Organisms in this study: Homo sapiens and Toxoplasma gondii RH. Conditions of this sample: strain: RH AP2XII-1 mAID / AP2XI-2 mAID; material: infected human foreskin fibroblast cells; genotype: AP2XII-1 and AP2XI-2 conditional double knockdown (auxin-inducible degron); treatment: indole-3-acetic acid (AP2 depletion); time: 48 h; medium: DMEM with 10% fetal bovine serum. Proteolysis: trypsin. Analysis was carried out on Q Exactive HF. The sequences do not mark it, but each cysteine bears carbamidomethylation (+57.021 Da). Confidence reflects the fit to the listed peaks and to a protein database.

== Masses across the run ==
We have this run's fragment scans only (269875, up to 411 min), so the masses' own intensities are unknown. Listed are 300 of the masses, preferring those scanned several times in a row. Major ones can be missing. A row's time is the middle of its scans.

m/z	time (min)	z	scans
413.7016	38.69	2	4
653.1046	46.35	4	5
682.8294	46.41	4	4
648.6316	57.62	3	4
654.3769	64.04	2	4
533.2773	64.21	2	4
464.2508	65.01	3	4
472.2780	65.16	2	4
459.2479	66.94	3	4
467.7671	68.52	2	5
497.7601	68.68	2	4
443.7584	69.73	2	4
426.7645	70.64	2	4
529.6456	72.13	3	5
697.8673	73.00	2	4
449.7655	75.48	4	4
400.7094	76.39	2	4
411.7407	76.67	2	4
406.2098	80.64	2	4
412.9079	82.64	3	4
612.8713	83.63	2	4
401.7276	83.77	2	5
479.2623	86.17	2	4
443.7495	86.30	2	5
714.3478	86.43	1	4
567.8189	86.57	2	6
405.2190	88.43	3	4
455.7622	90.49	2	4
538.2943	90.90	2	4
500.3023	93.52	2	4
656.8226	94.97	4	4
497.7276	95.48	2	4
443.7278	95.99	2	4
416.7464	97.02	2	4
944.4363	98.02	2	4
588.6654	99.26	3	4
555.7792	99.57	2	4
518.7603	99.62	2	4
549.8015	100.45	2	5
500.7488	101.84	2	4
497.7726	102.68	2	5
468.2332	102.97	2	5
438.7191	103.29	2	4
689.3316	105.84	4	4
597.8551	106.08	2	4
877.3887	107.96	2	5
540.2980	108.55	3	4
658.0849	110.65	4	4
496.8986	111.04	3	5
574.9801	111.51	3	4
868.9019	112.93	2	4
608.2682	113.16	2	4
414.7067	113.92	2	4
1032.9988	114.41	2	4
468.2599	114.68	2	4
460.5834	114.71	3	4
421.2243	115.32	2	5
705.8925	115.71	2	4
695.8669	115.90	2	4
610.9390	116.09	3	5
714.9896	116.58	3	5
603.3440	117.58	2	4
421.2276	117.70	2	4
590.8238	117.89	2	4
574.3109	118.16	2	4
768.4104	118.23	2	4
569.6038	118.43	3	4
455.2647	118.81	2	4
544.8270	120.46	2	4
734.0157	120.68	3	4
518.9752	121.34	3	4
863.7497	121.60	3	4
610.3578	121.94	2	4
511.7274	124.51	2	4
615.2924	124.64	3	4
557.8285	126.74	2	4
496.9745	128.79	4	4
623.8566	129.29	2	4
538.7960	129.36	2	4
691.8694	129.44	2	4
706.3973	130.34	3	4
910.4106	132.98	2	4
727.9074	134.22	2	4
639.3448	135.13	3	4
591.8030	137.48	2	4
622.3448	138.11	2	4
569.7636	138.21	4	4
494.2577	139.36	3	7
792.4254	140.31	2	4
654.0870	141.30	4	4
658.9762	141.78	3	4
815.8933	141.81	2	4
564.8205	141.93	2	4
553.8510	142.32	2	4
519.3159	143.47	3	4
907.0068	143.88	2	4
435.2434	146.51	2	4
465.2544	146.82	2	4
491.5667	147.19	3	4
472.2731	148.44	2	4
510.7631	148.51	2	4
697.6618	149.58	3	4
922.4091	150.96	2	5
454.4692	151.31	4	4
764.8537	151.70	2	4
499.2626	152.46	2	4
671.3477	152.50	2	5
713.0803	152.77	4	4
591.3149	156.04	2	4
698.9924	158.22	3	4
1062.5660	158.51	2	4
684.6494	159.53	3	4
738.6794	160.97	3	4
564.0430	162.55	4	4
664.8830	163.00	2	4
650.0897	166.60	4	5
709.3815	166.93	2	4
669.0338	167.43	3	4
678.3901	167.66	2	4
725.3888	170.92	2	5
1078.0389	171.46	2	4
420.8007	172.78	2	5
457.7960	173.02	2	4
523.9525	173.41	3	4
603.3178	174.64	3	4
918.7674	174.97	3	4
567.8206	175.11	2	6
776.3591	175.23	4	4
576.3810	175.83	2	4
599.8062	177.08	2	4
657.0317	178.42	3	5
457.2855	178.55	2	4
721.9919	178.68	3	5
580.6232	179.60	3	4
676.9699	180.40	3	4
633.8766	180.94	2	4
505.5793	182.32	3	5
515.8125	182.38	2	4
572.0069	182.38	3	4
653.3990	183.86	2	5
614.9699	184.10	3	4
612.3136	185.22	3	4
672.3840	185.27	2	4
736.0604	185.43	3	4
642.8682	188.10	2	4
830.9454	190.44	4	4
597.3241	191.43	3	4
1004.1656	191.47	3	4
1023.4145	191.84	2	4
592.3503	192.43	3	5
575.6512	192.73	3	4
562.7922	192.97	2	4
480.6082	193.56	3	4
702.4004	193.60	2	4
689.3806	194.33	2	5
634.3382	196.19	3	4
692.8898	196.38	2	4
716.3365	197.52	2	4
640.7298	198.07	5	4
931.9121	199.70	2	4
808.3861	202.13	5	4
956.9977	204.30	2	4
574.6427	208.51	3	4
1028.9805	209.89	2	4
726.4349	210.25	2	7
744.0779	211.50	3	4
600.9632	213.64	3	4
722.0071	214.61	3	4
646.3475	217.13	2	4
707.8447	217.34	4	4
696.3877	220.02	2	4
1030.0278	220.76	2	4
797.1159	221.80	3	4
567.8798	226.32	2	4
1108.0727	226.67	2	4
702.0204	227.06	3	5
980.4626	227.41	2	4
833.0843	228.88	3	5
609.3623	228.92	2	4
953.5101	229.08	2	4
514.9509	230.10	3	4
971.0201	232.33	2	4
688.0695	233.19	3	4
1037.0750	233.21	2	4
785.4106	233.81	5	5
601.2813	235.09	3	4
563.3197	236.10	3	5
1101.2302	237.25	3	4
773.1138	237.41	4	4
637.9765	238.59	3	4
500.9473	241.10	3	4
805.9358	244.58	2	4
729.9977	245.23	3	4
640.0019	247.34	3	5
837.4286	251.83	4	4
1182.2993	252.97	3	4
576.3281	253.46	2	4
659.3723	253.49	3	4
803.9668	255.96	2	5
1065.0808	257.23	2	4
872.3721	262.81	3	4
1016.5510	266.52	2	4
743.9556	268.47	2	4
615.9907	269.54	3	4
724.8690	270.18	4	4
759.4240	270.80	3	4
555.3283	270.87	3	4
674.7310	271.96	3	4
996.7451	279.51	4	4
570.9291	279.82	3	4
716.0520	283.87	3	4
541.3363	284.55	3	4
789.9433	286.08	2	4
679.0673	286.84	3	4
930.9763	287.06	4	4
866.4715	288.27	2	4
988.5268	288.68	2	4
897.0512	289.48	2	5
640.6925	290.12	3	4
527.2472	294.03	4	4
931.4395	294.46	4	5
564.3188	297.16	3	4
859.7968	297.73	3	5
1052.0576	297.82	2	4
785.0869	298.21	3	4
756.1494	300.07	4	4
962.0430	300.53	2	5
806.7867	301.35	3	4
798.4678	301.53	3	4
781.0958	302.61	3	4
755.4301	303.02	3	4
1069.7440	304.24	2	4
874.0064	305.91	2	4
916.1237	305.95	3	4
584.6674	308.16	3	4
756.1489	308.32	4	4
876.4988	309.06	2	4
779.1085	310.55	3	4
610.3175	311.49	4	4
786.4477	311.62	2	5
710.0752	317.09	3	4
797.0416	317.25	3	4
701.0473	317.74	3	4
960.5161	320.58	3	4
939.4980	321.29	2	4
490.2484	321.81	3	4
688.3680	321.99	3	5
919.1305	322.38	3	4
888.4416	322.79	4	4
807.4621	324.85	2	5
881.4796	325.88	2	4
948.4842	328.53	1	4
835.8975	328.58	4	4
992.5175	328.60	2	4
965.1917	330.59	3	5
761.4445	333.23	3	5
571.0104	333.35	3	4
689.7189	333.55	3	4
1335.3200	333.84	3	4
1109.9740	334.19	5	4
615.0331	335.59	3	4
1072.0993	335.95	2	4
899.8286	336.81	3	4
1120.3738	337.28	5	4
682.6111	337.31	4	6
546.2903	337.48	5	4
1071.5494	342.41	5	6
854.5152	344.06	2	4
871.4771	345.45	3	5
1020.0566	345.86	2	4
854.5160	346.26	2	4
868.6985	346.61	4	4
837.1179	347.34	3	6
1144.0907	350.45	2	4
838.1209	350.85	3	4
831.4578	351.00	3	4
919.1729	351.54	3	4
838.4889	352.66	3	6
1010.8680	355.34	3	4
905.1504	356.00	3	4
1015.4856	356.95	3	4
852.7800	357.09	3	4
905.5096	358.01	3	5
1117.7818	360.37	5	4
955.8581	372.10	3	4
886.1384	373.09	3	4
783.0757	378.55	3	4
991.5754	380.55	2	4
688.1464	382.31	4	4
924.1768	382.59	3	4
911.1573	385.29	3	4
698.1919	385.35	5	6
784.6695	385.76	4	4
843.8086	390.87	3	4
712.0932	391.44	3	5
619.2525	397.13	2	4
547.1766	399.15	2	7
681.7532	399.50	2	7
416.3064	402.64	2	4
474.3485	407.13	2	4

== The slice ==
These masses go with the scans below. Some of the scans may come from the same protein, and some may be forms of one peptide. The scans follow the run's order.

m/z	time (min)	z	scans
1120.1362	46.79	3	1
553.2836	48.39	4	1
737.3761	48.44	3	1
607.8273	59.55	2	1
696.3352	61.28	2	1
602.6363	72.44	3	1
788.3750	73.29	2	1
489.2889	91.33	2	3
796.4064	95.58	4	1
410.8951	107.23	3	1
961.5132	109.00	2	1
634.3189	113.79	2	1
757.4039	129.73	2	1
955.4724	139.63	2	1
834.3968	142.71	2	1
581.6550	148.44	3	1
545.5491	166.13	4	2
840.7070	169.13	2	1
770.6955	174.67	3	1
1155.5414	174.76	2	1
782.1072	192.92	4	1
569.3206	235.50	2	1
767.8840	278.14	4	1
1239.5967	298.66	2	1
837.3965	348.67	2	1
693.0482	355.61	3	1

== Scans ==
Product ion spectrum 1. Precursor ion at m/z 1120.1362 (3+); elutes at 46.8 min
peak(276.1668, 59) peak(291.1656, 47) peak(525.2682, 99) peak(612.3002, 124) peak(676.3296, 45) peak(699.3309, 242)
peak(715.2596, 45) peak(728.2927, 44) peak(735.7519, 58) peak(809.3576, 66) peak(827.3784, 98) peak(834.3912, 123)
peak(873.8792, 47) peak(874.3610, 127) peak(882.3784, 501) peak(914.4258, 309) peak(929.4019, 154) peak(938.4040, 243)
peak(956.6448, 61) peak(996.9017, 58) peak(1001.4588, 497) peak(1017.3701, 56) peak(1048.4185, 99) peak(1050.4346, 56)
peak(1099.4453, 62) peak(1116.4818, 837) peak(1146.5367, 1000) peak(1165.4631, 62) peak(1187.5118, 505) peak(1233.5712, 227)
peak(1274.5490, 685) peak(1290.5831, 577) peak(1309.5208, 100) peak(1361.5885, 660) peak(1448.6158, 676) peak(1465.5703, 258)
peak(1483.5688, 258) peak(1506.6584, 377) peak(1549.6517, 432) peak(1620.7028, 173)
Assignment: SSPSGSSSSGSGTSADGSPASATSSSADSSQSSSFGSK
How sure: 90%
Also possible: n/a
Identified fragments: 291.1656 y3; 525.2682 y5; 612.3002 y6; 699.3309 y7; 827.3784 y8; 914.4258 y9; 929.4019 y20-H2O^2+; 938.4040 y20^2+; 1001.4588 y10; 1048.4185 b13-H2O; 1099.4453 y11-NH3; 1116.4818 y11; 1187.5118 y12; 1274.5490 y13; 1361.5885 y14; 1448.6158 y15; 1465.5703 b18-H2O; 1483.5688 b18; 1549.6517 y16; 1620.7028 y17

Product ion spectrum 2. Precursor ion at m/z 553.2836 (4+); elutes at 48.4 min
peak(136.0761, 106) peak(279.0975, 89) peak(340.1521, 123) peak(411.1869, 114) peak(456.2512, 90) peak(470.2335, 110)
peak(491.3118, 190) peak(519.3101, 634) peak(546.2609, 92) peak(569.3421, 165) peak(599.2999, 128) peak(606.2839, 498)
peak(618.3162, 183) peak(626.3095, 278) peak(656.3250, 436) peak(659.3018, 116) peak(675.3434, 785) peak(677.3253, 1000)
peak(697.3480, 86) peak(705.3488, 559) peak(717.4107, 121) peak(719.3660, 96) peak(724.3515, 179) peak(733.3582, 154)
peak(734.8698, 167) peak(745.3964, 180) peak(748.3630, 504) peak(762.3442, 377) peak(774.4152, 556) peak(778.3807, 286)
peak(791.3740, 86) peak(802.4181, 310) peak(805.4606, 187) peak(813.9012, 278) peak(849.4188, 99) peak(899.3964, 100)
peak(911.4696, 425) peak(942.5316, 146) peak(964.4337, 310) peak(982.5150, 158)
Assignment: RPPPAPEGPGGSQAHVGEVSAGR
How sure: 90%
Also possible: n/a
Identified fragments: 470.2335 y15^3+; 491.3118 a5; 519.3101 b5; 599.2999 y12^2+; 606.2839 b13-NH3^2+; 618.3162 y6; 656.3250 y14^2+; 675.3434 y7; 724.3515 y16-H2O^2+; 733.3582 y16^2+; 745.3964 b7; 774.4152 y8; 802.4181 b8; 911.4696 y9; 982.5150 y10

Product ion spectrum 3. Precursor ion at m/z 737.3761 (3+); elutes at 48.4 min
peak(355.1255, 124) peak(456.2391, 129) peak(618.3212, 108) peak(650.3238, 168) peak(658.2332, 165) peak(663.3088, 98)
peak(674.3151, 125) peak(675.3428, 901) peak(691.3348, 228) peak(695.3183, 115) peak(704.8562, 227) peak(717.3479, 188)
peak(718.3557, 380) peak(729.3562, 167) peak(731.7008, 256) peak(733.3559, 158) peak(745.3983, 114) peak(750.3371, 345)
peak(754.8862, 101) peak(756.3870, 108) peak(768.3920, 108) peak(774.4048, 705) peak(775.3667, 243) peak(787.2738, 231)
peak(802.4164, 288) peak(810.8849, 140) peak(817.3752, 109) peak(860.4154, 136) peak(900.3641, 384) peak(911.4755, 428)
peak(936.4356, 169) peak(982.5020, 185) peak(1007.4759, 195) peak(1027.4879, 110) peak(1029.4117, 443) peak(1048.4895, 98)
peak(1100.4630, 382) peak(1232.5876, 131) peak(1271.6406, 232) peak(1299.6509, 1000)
Same neutral mass as scan 2, in a different charge state and at about the same time. Shared peaks include scan 2's b7, b8, y6, y7, y8, y9, y10 and y16^2+.
Assignment: RPPPAPEGPGGSQAHVGEVSAGR
How sure: 90%
Also possible: n/a
Identified fragments: 456.2391 y9^2+; 618.3212 y6; 650.3238 b14^2+; 675.3428 y7; 704.8562 y15^2+; 731.7008 prec-NH3^3+; 733.3559 y16^2+; 745.3983 b7; 756.3870 y8-H2O; 768.3920 b16^2+; 774.4048 y8; 802.4164 b8; 911.4755 y9; 982.5020 y10; 1027.4879 y22^2+; 1271.6406 a14; 1299.6509 b14

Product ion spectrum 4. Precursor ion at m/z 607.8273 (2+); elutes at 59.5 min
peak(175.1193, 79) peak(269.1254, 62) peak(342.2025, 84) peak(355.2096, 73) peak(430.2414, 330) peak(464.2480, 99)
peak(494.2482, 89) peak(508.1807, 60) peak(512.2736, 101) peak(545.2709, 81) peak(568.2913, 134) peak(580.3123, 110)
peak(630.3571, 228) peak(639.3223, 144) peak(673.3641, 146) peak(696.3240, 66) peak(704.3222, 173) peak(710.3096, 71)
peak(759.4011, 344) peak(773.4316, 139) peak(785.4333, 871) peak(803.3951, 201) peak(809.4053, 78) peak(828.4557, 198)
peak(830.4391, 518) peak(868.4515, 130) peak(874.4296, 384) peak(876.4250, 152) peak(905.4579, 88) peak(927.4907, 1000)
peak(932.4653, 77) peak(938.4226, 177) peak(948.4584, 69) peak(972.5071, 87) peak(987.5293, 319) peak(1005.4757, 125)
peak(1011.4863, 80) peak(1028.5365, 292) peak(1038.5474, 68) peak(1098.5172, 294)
Assignment: SVTPAEVNELR
How sure: 99%
Also possible: n/a
Identified fragments: 175.1193 y1; 464.2480 y8^2+; 630.3571 y5; 759.4011 y6; 830.4391 y7; 927.4907 y8; 1028.5365 y9
Apparently also in the isolation window: GIEQAVQSHAVAEEEAR, charge 3, m/z 608.63; its peaks: 704.3222 y6; 803.3951 y7; 874.4296 y8; 1011.4863 y9; 1098.5172 y10

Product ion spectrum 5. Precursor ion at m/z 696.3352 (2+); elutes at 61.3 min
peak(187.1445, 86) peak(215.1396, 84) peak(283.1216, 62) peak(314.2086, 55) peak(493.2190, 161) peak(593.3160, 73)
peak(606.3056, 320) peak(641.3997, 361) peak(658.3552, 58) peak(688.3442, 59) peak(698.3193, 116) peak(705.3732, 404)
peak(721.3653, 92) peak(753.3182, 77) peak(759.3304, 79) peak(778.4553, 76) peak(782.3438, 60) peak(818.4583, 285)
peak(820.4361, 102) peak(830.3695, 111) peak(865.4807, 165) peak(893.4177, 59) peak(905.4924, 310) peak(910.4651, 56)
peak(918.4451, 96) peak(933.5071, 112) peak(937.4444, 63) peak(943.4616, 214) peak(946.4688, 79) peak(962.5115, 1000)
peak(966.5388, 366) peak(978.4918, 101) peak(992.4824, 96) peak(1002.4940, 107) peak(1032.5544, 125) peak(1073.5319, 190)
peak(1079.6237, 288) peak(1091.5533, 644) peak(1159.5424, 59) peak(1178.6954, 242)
Assignment: DGQEGSLVLSCAR
How sure: 99%
Also possible: n/a
Identified fragments: 493.2190 y4; 606.3056 y5; 688.3442 y6-NH3; 705.3732 y6; 818.4583 y7; 905.4924 y8; 962.5115 y9; 1091.5533 y10
Apparently also in the isolation window: TIVITSHPGQIVK, charge 2, m/z 696.92; its peaks: 215.1396 b2; 314.2086 b3; 641.3997 y6; 778.4553 y7; 966.5388 y9; 1079.6237 y10; 1178.6954 y11

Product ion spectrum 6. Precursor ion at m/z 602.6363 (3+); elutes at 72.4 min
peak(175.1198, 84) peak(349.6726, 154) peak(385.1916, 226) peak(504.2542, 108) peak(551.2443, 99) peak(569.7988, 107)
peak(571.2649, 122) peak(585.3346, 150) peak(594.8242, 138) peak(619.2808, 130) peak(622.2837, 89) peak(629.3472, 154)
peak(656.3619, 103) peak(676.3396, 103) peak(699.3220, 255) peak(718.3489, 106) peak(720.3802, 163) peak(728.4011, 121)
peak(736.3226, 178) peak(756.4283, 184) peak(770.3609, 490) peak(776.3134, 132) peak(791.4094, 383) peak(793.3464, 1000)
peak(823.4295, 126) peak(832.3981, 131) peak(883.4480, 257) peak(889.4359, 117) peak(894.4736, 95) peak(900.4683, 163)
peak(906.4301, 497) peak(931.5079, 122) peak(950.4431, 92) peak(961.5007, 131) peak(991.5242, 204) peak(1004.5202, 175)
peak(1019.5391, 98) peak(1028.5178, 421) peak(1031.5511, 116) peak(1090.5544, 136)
Assignment: QPPHQQALIGNAMNMR
How sure: 90%
Also possible: n/a
Identified fragments: 175.1198 y1; 349.6726 b6-H2O^2+; 385.1916 b7-H2O^2+; 551.2443 y4; 571.2649 b5-NH3; 622.2837 y5; 699.3220 b6-NH3; 736.3226 y6; 770.3609 b7-NH3; 776.3134 y7-NH3; 793.3464 y7; 883.4480 b8-NH3; 900.4683 b8; 906.4301 y8; 1090.5544 y10

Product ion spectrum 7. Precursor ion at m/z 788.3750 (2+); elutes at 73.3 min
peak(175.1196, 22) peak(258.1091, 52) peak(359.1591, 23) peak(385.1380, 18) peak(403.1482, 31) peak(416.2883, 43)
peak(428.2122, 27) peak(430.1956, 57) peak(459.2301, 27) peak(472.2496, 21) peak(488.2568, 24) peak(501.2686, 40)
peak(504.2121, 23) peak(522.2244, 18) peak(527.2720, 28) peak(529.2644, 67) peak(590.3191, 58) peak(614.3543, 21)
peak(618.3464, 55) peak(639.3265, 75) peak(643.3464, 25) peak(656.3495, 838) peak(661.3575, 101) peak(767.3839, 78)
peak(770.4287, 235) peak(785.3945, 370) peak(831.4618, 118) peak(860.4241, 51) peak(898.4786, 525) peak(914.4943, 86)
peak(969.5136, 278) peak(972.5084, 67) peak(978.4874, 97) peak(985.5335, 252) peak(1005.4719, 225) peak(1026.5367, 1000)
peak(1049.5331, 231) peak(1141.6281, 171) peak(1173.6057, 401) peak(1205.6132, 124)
Assignment: GEDTFGALEPAGGAGAR
How sure: 99%
Also possible: n/a
Identified fragments: 175.1196 y1; 385.1380 b4-H2O; 403.1482 b4; 488.2568 y6; 639.3265 y8-NH3; 656.3495 y8; 767.3839 y9-H2O; 785.3945 y9; 898.4786 y10; 969.5136 y11; 1026.5367 y12; 1173.6057 y13

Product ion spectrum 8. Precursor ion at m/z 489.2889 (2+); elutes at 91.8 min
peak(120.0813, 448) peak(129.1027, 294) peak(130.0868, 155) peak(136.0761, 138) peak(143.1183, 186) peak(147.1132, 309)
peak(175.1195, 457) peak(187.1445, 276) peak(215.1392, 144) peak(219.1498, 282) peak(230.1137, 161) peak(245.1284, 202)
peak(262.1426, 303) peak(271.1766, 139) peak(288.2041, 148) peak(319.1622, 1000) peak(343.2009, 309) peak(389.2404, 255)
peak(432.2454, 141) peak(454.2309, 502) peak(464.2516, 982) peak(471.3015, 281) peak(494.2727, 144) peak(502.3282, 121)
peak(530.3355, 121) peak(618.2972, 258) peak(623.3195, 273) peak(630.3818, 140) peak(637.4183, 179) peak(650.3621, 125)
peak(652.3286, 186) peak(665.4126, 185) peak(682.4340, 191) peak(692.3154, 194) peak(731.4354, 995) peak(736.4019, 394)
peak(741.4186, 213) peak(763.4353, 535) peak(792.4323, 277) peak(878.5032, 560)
Assignment: VFTQLLEK
How sure: 99%
Also possible: n/a
Identified fragments: 120.0813 immonium F; 129.1027 y1-H2O; 130.0868 y1-NH3; 147.1132 y1; 219.1498 a2; 343.2009 internal TQL; 389.2404 y3; 502.3282 y4; 630.3818 y5; 731.4354 y6; 878.5032 y7

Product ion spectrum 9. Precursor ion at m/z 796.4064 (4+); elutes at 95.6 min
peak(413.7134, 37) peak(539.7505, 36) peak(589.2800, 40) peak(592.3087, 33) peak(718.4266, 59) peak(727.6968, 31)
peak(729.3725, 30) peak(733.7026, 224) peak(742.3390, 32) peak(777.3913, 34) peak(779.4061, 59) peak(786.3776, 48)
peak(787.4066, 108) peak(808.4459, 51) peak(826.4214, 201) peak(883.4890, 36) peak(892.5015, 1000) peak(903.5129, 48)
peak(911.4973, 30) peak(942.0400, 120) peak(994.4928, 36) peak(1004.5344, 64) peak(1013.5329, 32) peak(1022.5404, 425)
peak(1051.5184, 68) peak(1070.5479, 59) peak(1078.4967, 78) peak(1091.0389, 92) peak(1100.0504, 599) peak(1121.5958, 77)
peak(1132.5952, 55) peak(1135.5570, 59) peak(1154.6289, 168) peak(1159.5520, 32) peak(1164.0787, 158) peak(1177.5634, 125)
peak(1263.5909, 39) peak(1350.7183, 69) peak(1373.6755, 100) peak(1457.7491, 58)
Assignment: AGQASAAVSLGAPGGTGSLGDHAQVPVPHSVSGSR
How sure: 90%
Also possible: n/a
Identified fragments: 413.7134 y8^2+; 592.3087 y6; 729.3725 y7; 733.7026 y23^3+; 826.4214 y8; 994.4928 y20^2+; 1004.5344 y10-H2O; 1022.5404 y10; 1051.5184 y22^2+; 1091.0389 y23-H2O^2+; 1100.0504 y23^2+; 1121.5958 y11; 1135.5570 y24^2+; 1164.0787 y25^2+; 1457.7491 y14

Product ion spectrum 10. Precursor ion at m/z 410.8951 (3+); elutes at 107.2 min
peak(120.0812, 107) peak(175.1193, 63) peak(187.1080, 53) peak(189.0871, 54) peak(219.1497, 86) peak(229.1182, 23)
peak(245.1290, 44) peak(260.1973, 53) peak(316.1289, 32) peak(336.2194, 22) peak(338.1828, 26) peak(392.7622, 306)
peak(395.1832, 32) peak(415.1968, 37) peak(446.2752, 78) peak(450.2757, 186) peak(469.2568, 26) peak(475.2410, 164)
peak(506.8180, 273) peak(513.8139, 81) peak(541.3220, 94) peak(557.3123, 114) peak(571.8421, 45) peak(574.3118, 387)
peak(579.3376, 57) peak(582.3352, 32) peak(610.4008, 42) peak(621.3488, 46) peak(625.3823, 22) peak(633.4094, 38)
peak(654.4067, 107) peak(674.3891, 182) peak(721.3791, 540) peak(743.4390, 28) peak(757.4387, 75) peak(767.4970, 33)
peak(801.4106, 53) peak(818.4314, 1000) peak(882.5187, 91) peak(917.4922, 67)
Assignment: VVDVPFVHYR
How sure: 99%
Also possible: n/a
Identified fragments: 120.0812 immonium F; 175.1193 y1; 245.1290 internal PF; 338.1828 y2; 475.2410 y3; 574.3118 y4; 721.3791 y5; 801.4106 y6-NH3; 818.4314 y6; 917.4922 y7

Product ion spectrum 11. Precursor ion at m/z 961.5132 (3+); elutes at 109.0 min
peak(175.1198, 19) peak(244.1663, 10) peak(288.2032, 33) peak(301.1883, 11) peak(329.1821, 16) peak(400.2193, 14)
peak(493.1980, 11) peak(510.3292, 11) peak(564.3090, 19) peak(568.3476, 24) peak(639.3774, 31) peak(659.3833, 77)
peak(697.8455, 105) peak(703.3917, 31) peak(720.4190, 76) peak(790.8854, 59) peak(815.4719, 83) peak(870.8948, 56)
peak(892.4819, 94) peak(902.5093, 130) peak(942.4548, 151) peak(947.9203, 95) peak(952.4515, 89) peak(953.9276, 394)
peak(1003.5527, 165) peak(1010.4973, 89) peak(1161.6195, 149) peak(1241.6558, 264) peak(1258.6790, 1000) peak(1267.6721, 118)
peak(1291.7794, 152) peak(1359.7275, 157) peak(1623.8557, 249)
Assignment: ASGLAGEGSQRPGVAALTPSATSGVTAIQAR with an M+1 precursor
How sure: 90%
Also possible: n/a
Identified fragments: 175.1198 y1; 301.1883 a4; 329.1821 b4; 400.2193 b5; 659.3833 y6; 815.4719 y8; 902.5093 y9; 1003.5527 y10; 1161.6195 y12; 1241.6558 y26^2+; 1258.6790 y13; 1359.7275 y14; 1623.8557 b18

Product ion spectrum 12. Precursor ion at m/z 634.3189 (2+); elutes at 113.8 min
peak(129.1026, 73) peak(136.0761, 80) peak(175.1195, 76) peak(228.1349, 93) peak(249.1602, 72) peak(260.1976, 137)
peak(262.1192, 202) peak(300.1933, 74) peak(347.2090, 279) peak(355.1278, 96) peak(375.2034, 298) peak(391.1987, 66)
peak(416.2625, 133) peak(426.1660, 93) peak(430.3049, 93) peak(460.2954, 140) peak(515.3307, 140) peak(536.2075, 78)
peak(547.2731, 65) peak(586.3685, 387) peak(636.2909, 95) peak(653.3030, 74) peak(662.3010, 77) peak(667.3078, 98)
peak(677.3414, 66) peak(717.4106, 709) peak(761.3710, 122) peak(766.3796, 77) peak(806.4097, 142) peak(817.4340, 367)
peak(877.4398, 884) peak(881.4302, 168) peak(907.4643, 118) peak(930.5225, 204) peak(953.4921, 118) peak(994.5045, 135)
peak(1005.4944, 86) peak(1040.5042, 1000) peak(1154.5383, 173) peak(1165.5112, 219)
Assignment: LNYCMAVLAGR
How sure: 99%
Also possible: n/a
Identified fragments: 136.0761 immonium Y; 175.1195 y1; 228.1349 b2; 391.1987 b3; 416.2625 y4; 515.3307 y5; 586.3685 y6; 717.4106 y7; 877.4398 y8; 1040.5042 y9; 1154.5383 y10

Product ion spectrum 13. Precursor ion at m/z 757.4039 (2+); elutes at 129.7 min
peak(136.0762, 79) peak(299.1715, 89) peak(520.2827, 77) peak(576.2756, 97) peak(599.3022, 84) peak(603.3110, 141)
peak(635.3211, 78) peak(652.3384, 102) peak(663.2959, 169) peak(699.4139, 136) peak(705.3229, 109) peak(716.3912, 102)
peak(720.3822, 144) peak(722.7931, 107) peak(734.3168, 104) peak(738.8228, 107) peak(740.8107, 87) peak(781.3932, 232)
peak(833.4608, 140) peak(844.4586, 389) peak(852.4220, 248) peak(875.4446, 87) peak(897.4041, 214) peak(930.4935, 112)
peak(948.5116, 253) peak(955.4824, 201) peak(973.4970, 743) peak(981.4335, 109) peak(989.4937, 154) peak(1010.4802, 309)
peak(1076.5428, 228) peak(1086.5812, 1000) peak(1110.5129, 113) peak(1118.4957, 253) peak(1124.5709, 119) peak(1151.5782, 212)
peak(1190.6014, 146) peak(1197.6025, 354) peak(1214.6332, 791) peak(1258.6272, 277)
Assignment: NALQLEQLELEGR with an M+1 precursor
How sure: 98%
Also possible: n/a
Identified fragments: 299.1715 b3; 603.3110 y5; 652.3384 b6-NH3; 716.3912 y6; 844.4586 y7; 955.4824 y8-H2O; 973.4970 y8; 1086.5812 y9; 1197.6025 y10-NH3; 1214.6332 y10

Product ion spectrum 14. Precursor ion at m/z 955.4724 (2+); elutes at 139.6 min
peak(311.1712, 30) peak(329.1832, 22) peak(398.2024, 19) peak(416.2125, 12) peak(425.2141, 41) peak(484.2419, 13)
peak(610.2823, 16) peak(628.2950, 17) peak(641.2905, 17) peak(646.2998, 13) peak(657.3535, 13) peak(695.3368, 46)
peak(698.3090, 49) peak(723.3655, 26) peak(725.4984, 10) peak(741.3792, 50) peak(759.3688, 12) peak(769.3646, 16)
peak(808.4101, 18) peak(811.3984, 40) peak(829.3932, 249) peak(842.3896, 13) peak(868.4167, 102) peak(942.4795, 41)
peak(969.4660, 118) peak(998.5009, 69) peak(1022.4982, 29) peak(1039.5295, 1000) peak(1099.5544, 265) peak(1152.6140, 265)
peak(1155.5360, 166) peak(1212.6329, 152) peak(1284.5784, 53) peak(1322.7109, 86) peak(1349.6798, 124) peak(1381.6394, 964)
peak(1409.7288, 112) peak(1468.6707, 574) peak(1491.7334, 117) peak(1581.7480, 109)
Assignment: LSQISPEWTGLGTDSYR
How sure: 99%
Also possible: n/a
Identified fragments: 311.1712 b3-H2O; 329.1832 b3; 416.2125 internal SQIS; 425.2141 y3; 641.2905 y5; 698.3090 y6; 811.3984 y7; 868.4167 y8; 969.4660 y9; 1099.5544 b10; 1155.5360 y10; 1212.6329 b11; 1284.5784 y11; 1381.6394 y12; 1468.6707 y13; 1581.7480 y14
Apparently also in the isolation window: ELTSASGLLPLPGGGSQGGGR, charge 2, m/z 956.01; its peaks: 829.3932 y10; 942.4795 y11; 1039.5295 y12; 1152.6140 y13; 1322.7109 y15

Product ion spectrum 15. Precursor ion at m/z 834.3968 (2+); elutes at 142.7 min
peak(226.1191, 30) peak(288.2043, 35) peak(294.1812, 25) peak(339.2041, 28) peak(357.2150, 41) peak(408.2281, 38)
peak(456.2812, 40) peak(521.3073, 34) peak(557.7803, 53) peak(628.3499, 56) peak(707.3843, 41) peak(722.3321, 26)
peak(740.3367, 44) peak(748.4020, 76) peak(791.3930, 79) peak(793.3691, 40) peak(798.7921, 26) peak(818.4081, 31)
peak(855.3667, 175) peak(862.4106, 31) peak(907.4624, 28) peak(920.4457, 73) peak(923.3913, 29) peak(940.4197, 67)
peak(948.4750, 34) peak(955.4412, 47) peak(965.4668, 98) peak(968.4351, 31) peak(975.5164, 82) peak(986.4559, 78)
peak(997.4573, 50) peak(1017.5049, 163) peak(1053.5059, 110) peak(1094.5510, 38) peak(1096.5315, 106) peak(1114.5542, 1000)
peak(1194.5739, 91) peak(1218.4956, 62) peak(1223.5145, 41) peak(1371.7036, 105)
Assignment: LDDQTQEEWLNFK with an M+2 precursor
How sure: 90%
Also possible: n/a
Identified fragments: 294.1812 y2; 408.2281 y3; 521.3073 y4; 707.3843 y5; 818.4081 y6-H2O; 965.4668 y7; 1194.5739 y9

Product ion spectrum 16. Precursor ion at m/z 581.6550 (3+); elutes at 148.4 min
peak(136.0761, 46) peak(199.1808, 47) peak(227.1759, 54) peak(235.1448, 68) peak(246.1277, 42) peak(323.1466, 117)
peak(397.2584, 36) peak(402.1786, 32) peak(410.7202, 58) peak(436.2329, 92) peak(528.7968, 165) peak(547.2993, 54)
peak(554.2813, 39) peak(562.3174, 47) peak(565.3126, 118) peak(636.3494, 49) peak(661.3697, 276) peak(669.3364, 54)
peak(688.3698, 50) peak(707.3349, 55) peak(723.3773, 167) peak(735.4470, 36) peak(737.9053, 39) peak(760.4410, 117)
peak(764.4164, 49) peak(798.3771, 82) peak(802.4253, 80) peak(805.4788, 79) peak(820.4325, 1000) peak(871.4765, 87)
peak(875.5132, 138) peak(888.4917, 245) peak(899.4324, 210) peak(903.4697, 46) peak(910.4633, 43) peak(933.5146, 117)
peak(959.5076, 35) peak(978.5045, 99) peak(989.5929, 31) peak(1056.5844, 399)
Assignment: YVEVPVPSHFVTLQK
How sure: 60%
Also possible: n/a
Identified fragments: 136.0761 immonium Y; 235.1448 a2; 528.7968 y9^2+; 669.3364 b12-H2O^2+; 735.4470 y6; 1056.5844 y9
Apparently also in the isolation window: LLIPSALGYGR, charge 2, m/z 580.35; its peaks: 227.1759 b2; 565.3126 y5; 636.3494 y6; 723.3773 y7; 820.4325 y8; 933.5146 y9

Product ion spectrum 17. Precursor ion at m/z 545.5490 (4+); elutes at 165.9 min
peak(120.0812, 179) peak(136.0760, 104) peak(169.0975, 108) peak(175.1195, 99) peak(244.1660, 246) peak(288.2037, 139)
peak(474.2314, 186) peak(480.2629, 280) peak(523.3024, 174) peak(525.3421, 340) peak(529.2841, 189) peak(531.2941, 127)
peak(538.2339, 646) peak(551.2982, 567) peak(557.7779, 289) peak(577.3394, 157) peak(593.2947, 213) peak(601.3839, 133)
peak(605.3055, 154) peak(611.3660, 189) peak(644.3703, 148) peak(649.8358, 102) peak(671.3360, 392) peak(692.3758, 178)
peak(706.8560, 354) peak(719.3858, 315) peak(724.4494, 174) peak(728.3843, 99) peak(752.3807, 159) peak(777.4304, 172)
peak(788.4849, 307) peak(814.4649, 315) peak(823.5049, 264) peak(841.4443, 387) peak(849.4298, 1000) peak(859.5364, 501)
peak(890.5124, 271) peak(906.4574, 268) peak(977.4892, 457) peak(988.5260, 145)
Assignment: APAMHELGGIHALNLEPALPK
How sure: 90%
Also possible: n/a
Identified fragments: 169.0975 b2; 244.1660 y2; 525.3421 y5; 557.7779 b11^2+; 593.2947 b12^2+; 649.8358 b13^2+; 706.8560 b14^2+; 977.4892 b10

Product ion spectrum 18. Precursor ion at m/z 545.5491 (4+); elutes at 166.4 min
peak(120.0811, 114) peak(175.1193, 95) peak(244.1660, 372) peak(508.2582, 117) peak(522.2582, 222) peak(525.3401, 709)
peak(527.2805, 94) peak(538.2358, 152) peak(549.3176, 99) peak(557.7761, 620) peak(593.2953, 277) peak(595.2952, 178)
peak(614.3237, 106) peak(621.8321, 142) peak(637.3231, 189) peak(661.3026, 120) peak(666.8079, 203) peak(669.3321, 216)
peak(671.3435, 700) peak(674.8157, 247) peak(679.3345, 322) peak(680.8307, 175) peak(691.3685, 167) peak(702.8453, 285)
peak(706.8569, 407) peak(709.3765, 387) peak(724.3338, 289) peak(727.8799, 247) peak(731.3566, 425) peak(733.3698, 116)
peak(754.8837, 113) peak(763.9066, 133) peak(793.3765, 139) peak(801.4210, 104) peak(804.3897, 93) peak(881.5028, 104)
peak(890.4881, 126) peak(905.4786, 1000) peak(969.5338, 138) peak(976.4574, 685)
Same precursor as scan 17. Shared peaks include that scan's b11^2+, b12^2+, b14^2+, y2 and y5.
Assignment: APAMHELGGIHALNLEPALPK
How sure: 90%
Also possible: n/a
Identified fragments: 244.1660 y2; 525.3401 y5; 557.7761 b11^2+; 593.2953 b12^2+; 706.8569 b14^2+; 754.8837 b15-NH3^2+; 881.5028 y8

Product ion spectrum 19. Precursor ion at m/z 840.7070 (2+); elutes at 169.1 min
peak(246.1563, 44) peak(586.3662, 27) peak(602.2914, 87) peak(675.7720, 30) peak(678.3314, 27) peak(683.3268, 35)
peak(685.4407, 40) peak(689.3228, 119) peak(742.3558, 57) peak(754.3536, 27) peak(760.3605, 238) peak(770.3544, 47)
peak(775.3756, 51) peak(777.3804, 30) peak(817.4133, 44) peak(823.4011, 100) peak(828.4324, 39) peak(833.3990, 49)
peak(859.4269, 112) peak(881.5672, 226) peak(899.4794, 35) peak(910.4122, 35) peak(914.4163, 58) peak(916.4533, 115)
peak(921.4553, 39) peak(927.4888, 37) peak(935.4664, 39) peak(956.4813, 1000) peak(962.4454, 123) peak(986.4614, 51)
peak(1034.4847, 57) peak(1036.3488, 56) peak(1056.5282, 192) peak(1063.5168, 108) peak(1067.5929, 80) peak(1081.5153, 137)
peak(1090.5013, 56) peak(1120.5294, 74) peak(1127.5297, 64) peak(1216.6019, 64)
Assignment: no confident match

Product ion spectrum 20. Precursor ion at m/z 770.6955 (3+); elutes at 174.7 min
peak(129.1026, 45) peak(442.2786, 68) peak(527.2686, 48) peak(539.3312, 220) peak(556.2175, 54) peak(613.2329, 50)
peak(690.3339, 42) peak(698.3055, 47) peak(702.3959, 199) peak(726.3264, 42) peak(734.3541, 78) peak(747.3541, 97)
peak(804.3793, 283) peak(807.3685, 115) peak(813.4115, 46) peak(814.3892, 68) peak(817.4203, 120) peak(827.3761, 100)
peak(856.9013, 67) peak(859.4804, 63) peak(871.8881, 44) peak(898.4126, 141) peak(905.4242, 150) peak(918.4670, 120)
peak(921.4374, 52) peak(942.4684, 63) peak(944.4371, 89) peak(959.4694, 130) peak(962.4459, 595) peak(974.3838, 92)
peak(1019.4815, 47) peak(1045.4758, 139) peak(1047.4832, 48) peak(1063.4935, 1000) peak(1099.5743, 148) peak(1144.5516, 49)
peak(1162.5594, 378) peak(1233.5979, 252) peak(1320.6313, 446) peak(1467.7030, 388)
Assignment: GVEDEEALFSAVTGTGGYSQHR
How sure: 99%
Also possible: n/a
Identified fragments: 129.1026 a2; 527.2686 y4; 690.3339 y5; 734.3541 y14^2+; 747.3541 y6; 804.3793 y7; 905.4242 y8; 944.4371 y9-H2O; 962.4459 y9; 1045.4758 y10-H2O; 1063.4935 y10; 1144.5516 y11-H2O; 1162.5594 y11; 1233.5979 y12; 1320.6313 y13; 1467.7030 y14

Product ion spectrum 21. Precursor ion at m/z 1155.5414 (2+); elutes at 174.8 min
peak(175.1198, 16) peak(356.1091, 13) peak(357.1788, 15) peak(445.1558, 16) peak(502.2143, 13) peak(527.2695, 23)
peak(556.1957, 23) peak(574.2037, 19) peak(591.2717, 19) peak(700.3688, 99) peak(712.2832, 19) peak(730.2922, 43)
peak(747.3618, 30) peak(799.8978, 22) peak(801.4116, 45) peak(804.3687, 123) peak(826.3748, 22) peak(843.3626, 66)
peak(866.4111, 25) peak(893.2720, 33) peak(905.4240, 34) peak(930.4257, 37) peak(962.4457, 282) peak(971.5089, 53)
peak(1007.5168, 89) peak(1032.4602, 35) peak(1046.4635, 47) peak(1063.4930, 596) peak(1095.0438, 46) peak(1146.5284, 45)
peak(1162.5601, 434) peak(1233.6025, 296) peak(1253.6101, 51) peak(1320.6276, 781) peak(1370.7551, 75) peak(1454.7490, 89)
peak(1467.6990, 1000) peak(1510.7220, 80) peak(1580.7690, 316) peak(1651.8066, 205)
The same neutral mass as scan 20, at another charge and at about the same time. The peaks in common include that scan's y7, y8, y9, y10, y11, y12, y13 and y14.
Assignment: GVEDEEALFSAVTGTGGYSQHR
How sure: 99%
Also possible: n/a
Identified fragments: 175.1198 y1; 445.1558 internal DEEA; 527.2695 y4; 712.2832 b7-H2O; 730.2922 b7; 747.3618 y6; 804.3687 y7; 843.3626 b8; 905.4240 y8; 962.4457 y9; 1046.4635 y10-NH3; 1063.4930 y10; 1146.5284 prec-H2O^2+; 1162.5601 y11; 1233.6025 y12; 1320.6276 y13; 1467.6990 y14; 1580.7690 y15; 1651.8066 y16

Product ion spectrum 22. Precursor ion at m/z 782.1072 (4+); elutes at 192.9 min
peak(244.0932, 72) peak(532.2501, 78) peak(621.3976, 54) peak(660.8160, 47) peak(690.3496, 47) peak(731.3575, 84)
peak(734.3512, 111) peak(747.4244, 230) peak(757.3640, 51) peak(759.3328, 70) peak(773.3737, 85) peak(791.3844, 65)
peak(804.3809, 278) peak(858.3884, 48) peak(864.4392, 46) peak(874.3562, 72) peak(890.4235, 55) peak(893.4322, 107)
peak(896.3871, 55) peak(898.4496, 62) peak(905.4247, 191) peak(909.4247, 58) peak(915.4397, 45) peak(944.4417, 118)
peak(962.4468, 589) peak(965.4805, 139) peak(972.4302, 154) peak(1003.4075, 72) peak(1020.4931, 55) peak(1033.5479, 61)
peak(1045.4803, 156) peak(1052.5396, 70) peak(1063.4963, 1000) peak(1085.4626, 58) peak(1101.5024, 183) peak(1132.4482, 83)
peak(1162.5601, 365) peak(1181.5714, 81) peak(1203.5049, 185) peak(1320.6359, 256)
Against scan 21, this peptide measures about 815.33 Da heavier. Recurring here: that scan's y7, y8, y9, y10, y11 and y13.
Assignment: DGAVDDSRGVEDEEALFSAVTGTGGYSQHR
How sure: 90%
Also possible: n/a
Identified fragments: 244.0932 b3; 532.2501 y10^2+; 660.8160 y13^2+; 734.3512 y14^2+; 804.3809 y7; 905.4247 y8; 944.4417 y9-H2O; 962.4468 y9; 972.4302 b10; 1045.4803 y10-H2O; 1063.4963 y10; 1101.5024 b11; 1162.5601 y11; 1320.6359 y13

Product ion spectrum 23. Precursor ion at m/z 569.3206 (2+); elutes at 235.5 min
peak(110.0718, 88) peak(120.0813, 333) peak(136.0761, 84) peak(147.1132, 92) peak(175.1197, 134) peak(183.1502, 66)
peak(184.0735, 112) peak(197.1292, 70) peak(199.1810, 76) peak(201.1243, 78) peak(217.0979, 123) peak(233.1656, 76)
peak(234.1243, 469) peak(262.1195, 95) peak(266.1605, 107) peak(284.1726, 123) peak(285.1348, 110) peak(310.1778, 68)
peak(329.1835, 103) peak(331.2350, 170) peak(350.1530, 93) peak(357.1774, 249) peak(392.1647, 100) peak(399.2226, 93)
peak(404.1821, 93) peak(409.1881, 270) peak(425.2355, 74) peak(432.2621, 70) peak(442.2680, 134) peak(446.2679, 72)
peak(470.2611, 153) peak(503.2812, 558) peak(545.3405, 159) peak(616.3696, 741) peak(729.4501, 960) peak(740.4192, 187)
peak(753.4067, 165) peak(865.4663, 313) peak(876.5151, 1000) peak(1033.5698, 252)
Assignment: NFFLLGDALK
How sure: 99%
Also possible: n/a
Identified fragments: 120.0813 immonium F; 147.1132 y1; 234.1243 a2; 262.1195 b2; 331.2350 y3; 357.1774 internal LGDA; 392.1647 b3-NH3; 399.2226 internal LLGD; 409.1881 b3; 446.2679 y4; 503.2812 y5; 616.3696 y6; 729.4501 y7; 876.5151 y8

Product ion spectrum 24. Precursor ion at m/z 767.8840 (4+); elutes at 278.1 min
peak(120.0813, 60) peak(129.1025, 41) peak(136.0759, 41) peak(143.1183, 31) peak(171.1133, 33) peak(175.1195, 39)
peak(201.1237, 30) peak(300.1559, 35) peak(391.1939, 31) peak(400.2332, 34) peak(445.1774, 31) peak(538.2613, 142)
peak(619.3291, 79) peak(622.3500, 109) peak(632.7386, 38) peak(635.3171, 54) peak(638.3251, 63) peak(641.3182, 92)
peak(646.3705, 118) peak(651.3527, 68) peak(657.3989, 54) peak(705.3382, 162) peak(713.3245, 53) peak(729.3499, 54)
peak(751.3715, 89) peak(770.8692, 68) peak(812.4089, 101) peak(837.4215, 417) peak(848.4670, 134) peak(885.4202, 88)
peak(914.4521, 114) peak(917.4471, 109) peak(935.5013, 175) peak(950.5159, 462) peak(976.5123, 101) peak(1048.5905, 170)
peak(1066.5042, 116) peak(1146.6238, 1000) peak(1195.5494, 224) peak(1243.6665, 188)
Assignment: SKPGLGDAHAEAFEETQGPPVLWIFSER
How sure: 90%
Also possible: n/a
Identified fragments: 120.0813 immonium F; 143.1183 internal GL-CO; 171.1133 internal GL; 175.1195 y1; 391.1939 y3; 538.2613 y4; 622.3500 y10^2+; 638.3251 b7-NH3; 641.3182 b13^2+; 651.3527 y5; 837.4215 y6; 917.4471 b10-NH3; 950.5159 y7; 1146.6238 y9; 1243.6665 y10

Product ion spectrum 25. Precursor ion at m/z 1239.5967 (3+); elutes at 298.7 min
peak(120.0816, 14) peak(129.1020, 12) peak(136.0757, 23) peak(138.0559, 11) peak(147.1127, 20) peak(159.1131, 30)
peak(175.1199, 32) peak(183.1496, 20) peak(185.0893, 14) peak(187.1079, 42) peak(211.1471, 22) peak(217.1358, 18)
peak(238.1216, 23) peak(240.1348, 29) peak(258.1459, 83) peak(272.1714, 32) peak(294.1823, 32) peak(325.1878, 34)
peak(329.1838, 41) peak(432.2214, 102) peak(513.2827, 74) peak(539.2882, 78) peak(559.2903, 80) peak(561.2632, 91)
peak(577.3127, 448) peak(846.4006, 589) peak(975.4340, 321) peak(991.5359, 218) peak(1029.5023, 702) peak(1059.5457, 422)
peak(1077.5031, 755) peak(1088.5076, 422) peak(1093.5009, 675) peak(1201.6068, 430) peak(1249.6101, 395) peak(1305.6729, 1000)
Assignment: SVAAN(deam)LCEELLQVYSDHQQQQALLEGLDEQER with an M+2 precursor
How sure: 25%
Also possible: SVAANLCEELLQVYSDHQQQQALLEGLDEQER with an M+3 precursor, 25%; SVAANLCEELLQVYSDHQQQ(deam)QALLEGLDEQER with an M+2 precursor, 10%; SVAANLCEELLQVYSDHQQQQ(deam)ALLEGLDEQER with an M+2 precursor, 10%
Identified fragments for the first candidate: 136.0757 immonium Y; 159.1131 a2; 175.1199 y1; 187.1079 b2; 240.1348 b3-H2O; 258.1459 b3; 329.1838 b4; 432.2214 y3; 539.2882 b6-H2O; 561.2632 y4; 846.4006 y7; 975.4340 y8; 1088.5076 b10; 1201.6068 y10

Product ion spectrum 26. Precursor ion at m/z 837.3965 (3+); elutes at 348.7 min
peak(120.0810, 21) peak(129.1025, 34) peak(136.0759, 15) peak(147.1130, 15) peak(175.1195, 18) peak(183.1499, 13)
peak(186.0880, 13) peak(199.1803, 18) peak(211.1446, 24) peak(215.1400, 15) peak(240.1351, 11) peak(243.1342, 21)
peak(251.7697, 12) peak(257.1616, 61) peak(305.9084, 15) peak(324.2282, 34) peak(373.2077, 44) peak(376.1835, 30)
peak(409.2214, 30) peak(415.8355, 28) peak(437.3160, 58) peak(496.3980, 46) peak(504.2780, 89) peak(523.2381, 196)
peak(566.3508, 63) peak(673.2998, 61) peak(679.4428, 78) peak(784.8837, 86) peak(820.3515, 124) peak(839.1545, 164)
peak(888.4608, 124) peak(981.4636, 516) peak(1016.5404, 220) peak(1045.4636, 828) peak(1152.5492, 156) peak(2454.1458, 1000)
Assignment: no peptide assigned

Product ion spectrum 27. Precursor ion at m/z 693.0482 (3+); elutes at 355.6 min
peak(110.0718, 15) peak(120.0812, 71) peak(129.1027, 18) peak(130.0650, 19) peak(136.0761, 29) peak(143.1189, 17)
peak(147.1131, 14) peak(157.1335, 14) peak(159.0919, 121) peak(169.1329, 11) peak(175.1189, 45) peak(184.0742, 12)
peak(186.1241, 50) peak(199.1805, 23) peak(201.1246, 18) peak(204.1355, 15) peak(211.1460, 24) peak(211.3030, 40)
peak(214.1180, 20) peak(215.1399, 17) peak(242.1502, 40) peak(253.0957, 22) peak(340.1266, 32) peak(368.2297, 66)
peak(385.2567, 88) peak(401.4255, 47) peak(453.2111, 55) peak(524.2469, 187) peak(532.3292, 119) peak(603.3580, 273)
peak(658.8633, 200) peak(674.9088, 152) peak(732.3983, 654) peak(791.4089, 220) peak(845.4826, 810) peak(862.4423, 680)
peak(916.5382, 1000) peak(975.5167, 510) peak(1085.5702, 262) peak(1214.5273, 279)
Assignment: SDHLAPLGALWALEAFPLR
How sure: 99%
Also possible: n/a
Identified fragments: 110.0718 immonium H; 120.0812 immonium F; 159.0919 immonium W; 175.1189 y1; 211.1460 internal PL; 242.1502 internal LGA; 253.0957 internal DH; 340.1266 b3; 368.2297 y3-NH3; 385.2567 y3; 453.2111 b4; 524.2469 b5; 532.3292 y4; 603.3580 y5; 732.3983 y6; 791.4089 b8; 845.4826 y7; 862.4423 b9; 916.5382 y8; 975.5167 b10; 1085.5702 y9-NH3

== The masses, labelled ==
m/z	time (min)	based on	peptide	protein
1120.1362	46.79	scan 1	SSPSGSSSSGSGTSADGSPASATSSSADSSQSSSFGSK	LsmAD domain-containing protein (A0A7J6K3I8)
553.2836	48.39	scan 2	RPPPAPEGPGGSQAHVGEVSAGR	CPSF A subunit region protein (A0A7J6JZ65)
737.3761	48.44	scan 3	RPPPAPEGPGGSQAHVGEVSAGR	CPSF A subunit region protein (A0A7J6JZ65)
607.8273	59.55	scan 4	SVTPAEVNELR	LsmAD domain-containing protein (A0A7J6K3I8)
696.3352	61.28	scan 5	DGQEGSLVLSCAR	LsmAD domain-containing protein (A0A7J6K3I8)
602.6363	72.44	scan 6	QPPHQQALIGNAMNMR	LsmAD domain-containing protein (A0A7J6K3I8)
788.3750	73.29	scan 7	GEDTFGALEPAGGAGAR	LsmAD domain-containing protein (A0A7J6K3I8)
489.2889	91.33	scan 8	VFTQLLEK	LsmAD domain-containing protein (A0A7J6K3I8)
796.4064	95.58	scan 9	AGQASAAVSLGAPGGTGSLGDHAQVPVPHSVSGSR	LsmAD domain-containing protein (A0A7J6K3I8)
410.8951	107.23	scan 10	VVDVPFVHYR	Alveolin domain containing intermediate filament IMC12 (B6KH93)
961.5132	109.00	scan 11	ASGLAGEGSQRPGVAALTPSATSGVTAIQAR with an M+1 precursor	CPSF A subunit region protein (A0A7J6JZ65)
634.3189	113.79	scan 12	LNYCMAVLAGR	LsmAD domain-containing protein (A0A7J6K3I8)
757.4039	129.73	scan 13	NALQLEQLELEGR with an M+1 precursor	CPSF A subunit region protein (A0A7J6JZ65)
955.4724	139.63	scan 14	LSQISPEWTGLGTDSYR	LsmAD domain-containing protein (A0A7J6K3I8)
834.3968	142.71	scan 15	LDDQTQEEWLNFK with an M+2 precursor	LsmAD domain-containing protein (A0A7J6K3I8)
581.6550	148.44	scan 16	YVEVPVPSHFVTLQK (uncertain)	Alveolin domain containing intermediate filament IMC12 (B6KH93), if the peptide is right
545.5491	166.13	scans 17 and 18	APAMHELGGIHALNLEPALPK	LsmAD domain-containing protein (A0A7J6K3I8)
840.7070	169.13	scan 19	unknown	-
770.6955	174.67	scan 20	GVEDEEALFSAVTGTGGYSQHR	LsmAD domain-containing protein (A0A7J6K3I8)
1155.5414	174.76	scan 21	GVEDEEALFSAVTGTGGYSQHR	LsmAD domain-containing protein (A0A7J6K3I8)
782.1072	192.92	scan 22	DGAVDDSRGVEDEEALFSAVTGTGGYSQHR	LsmAD domain-containing protein (A0A7J6K3I8)
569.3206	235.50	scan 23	NFFLLGDALK	CPSF A subunit region protein (A0A7J6JZ65)
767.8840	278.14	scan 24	SKPGLGDAHAEAFEETQGPPVLWIFSER	CPSF A subunit region protein (A0A7J6JZ65)
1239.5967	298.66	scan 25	SVAAN(deam)LCEELLQVYSDHQQQQALLEGLDEQER with an M+2 precursor (only a guess)	CPSF A subunit region protein (A0A7J6JZ65), if the peptide is right
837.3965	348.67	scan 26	unknown	-
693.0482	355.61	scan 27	SDHLAPLGALWALEAFPLR	CPSF A subunit region protein (A0A7J6JZ65)

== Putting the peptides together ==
- Scans 1, 4, 5, 6, 7, 8, 9, 12, 14, 15, 17, 18, 20, 21 and 22: 13 peptides of LsmAD domain-containing protein (TGRH88_075690, A0A7J6K3I8, Toxoplasma gondii). These scans cover residues 23-44, 70-82, 181-197, 261-290, 478-511, 543-550, 553-590, 672-706, 988-1003 and 1083-1099 of its 1532 residues.
- Scans 2, 3, 11, 13, 23, 24 and 27: 6 peptides of CPSF A subunit region protein (TGRH88_044090, A0A7J6JZ65, Toxoplasma gondii). These scans cover residues 687-709, 1398-1416, 1590-1620, 2150-2177, 2350-2362 and 2559-2568 of its 2847 residues. Scan 25 may belong here too.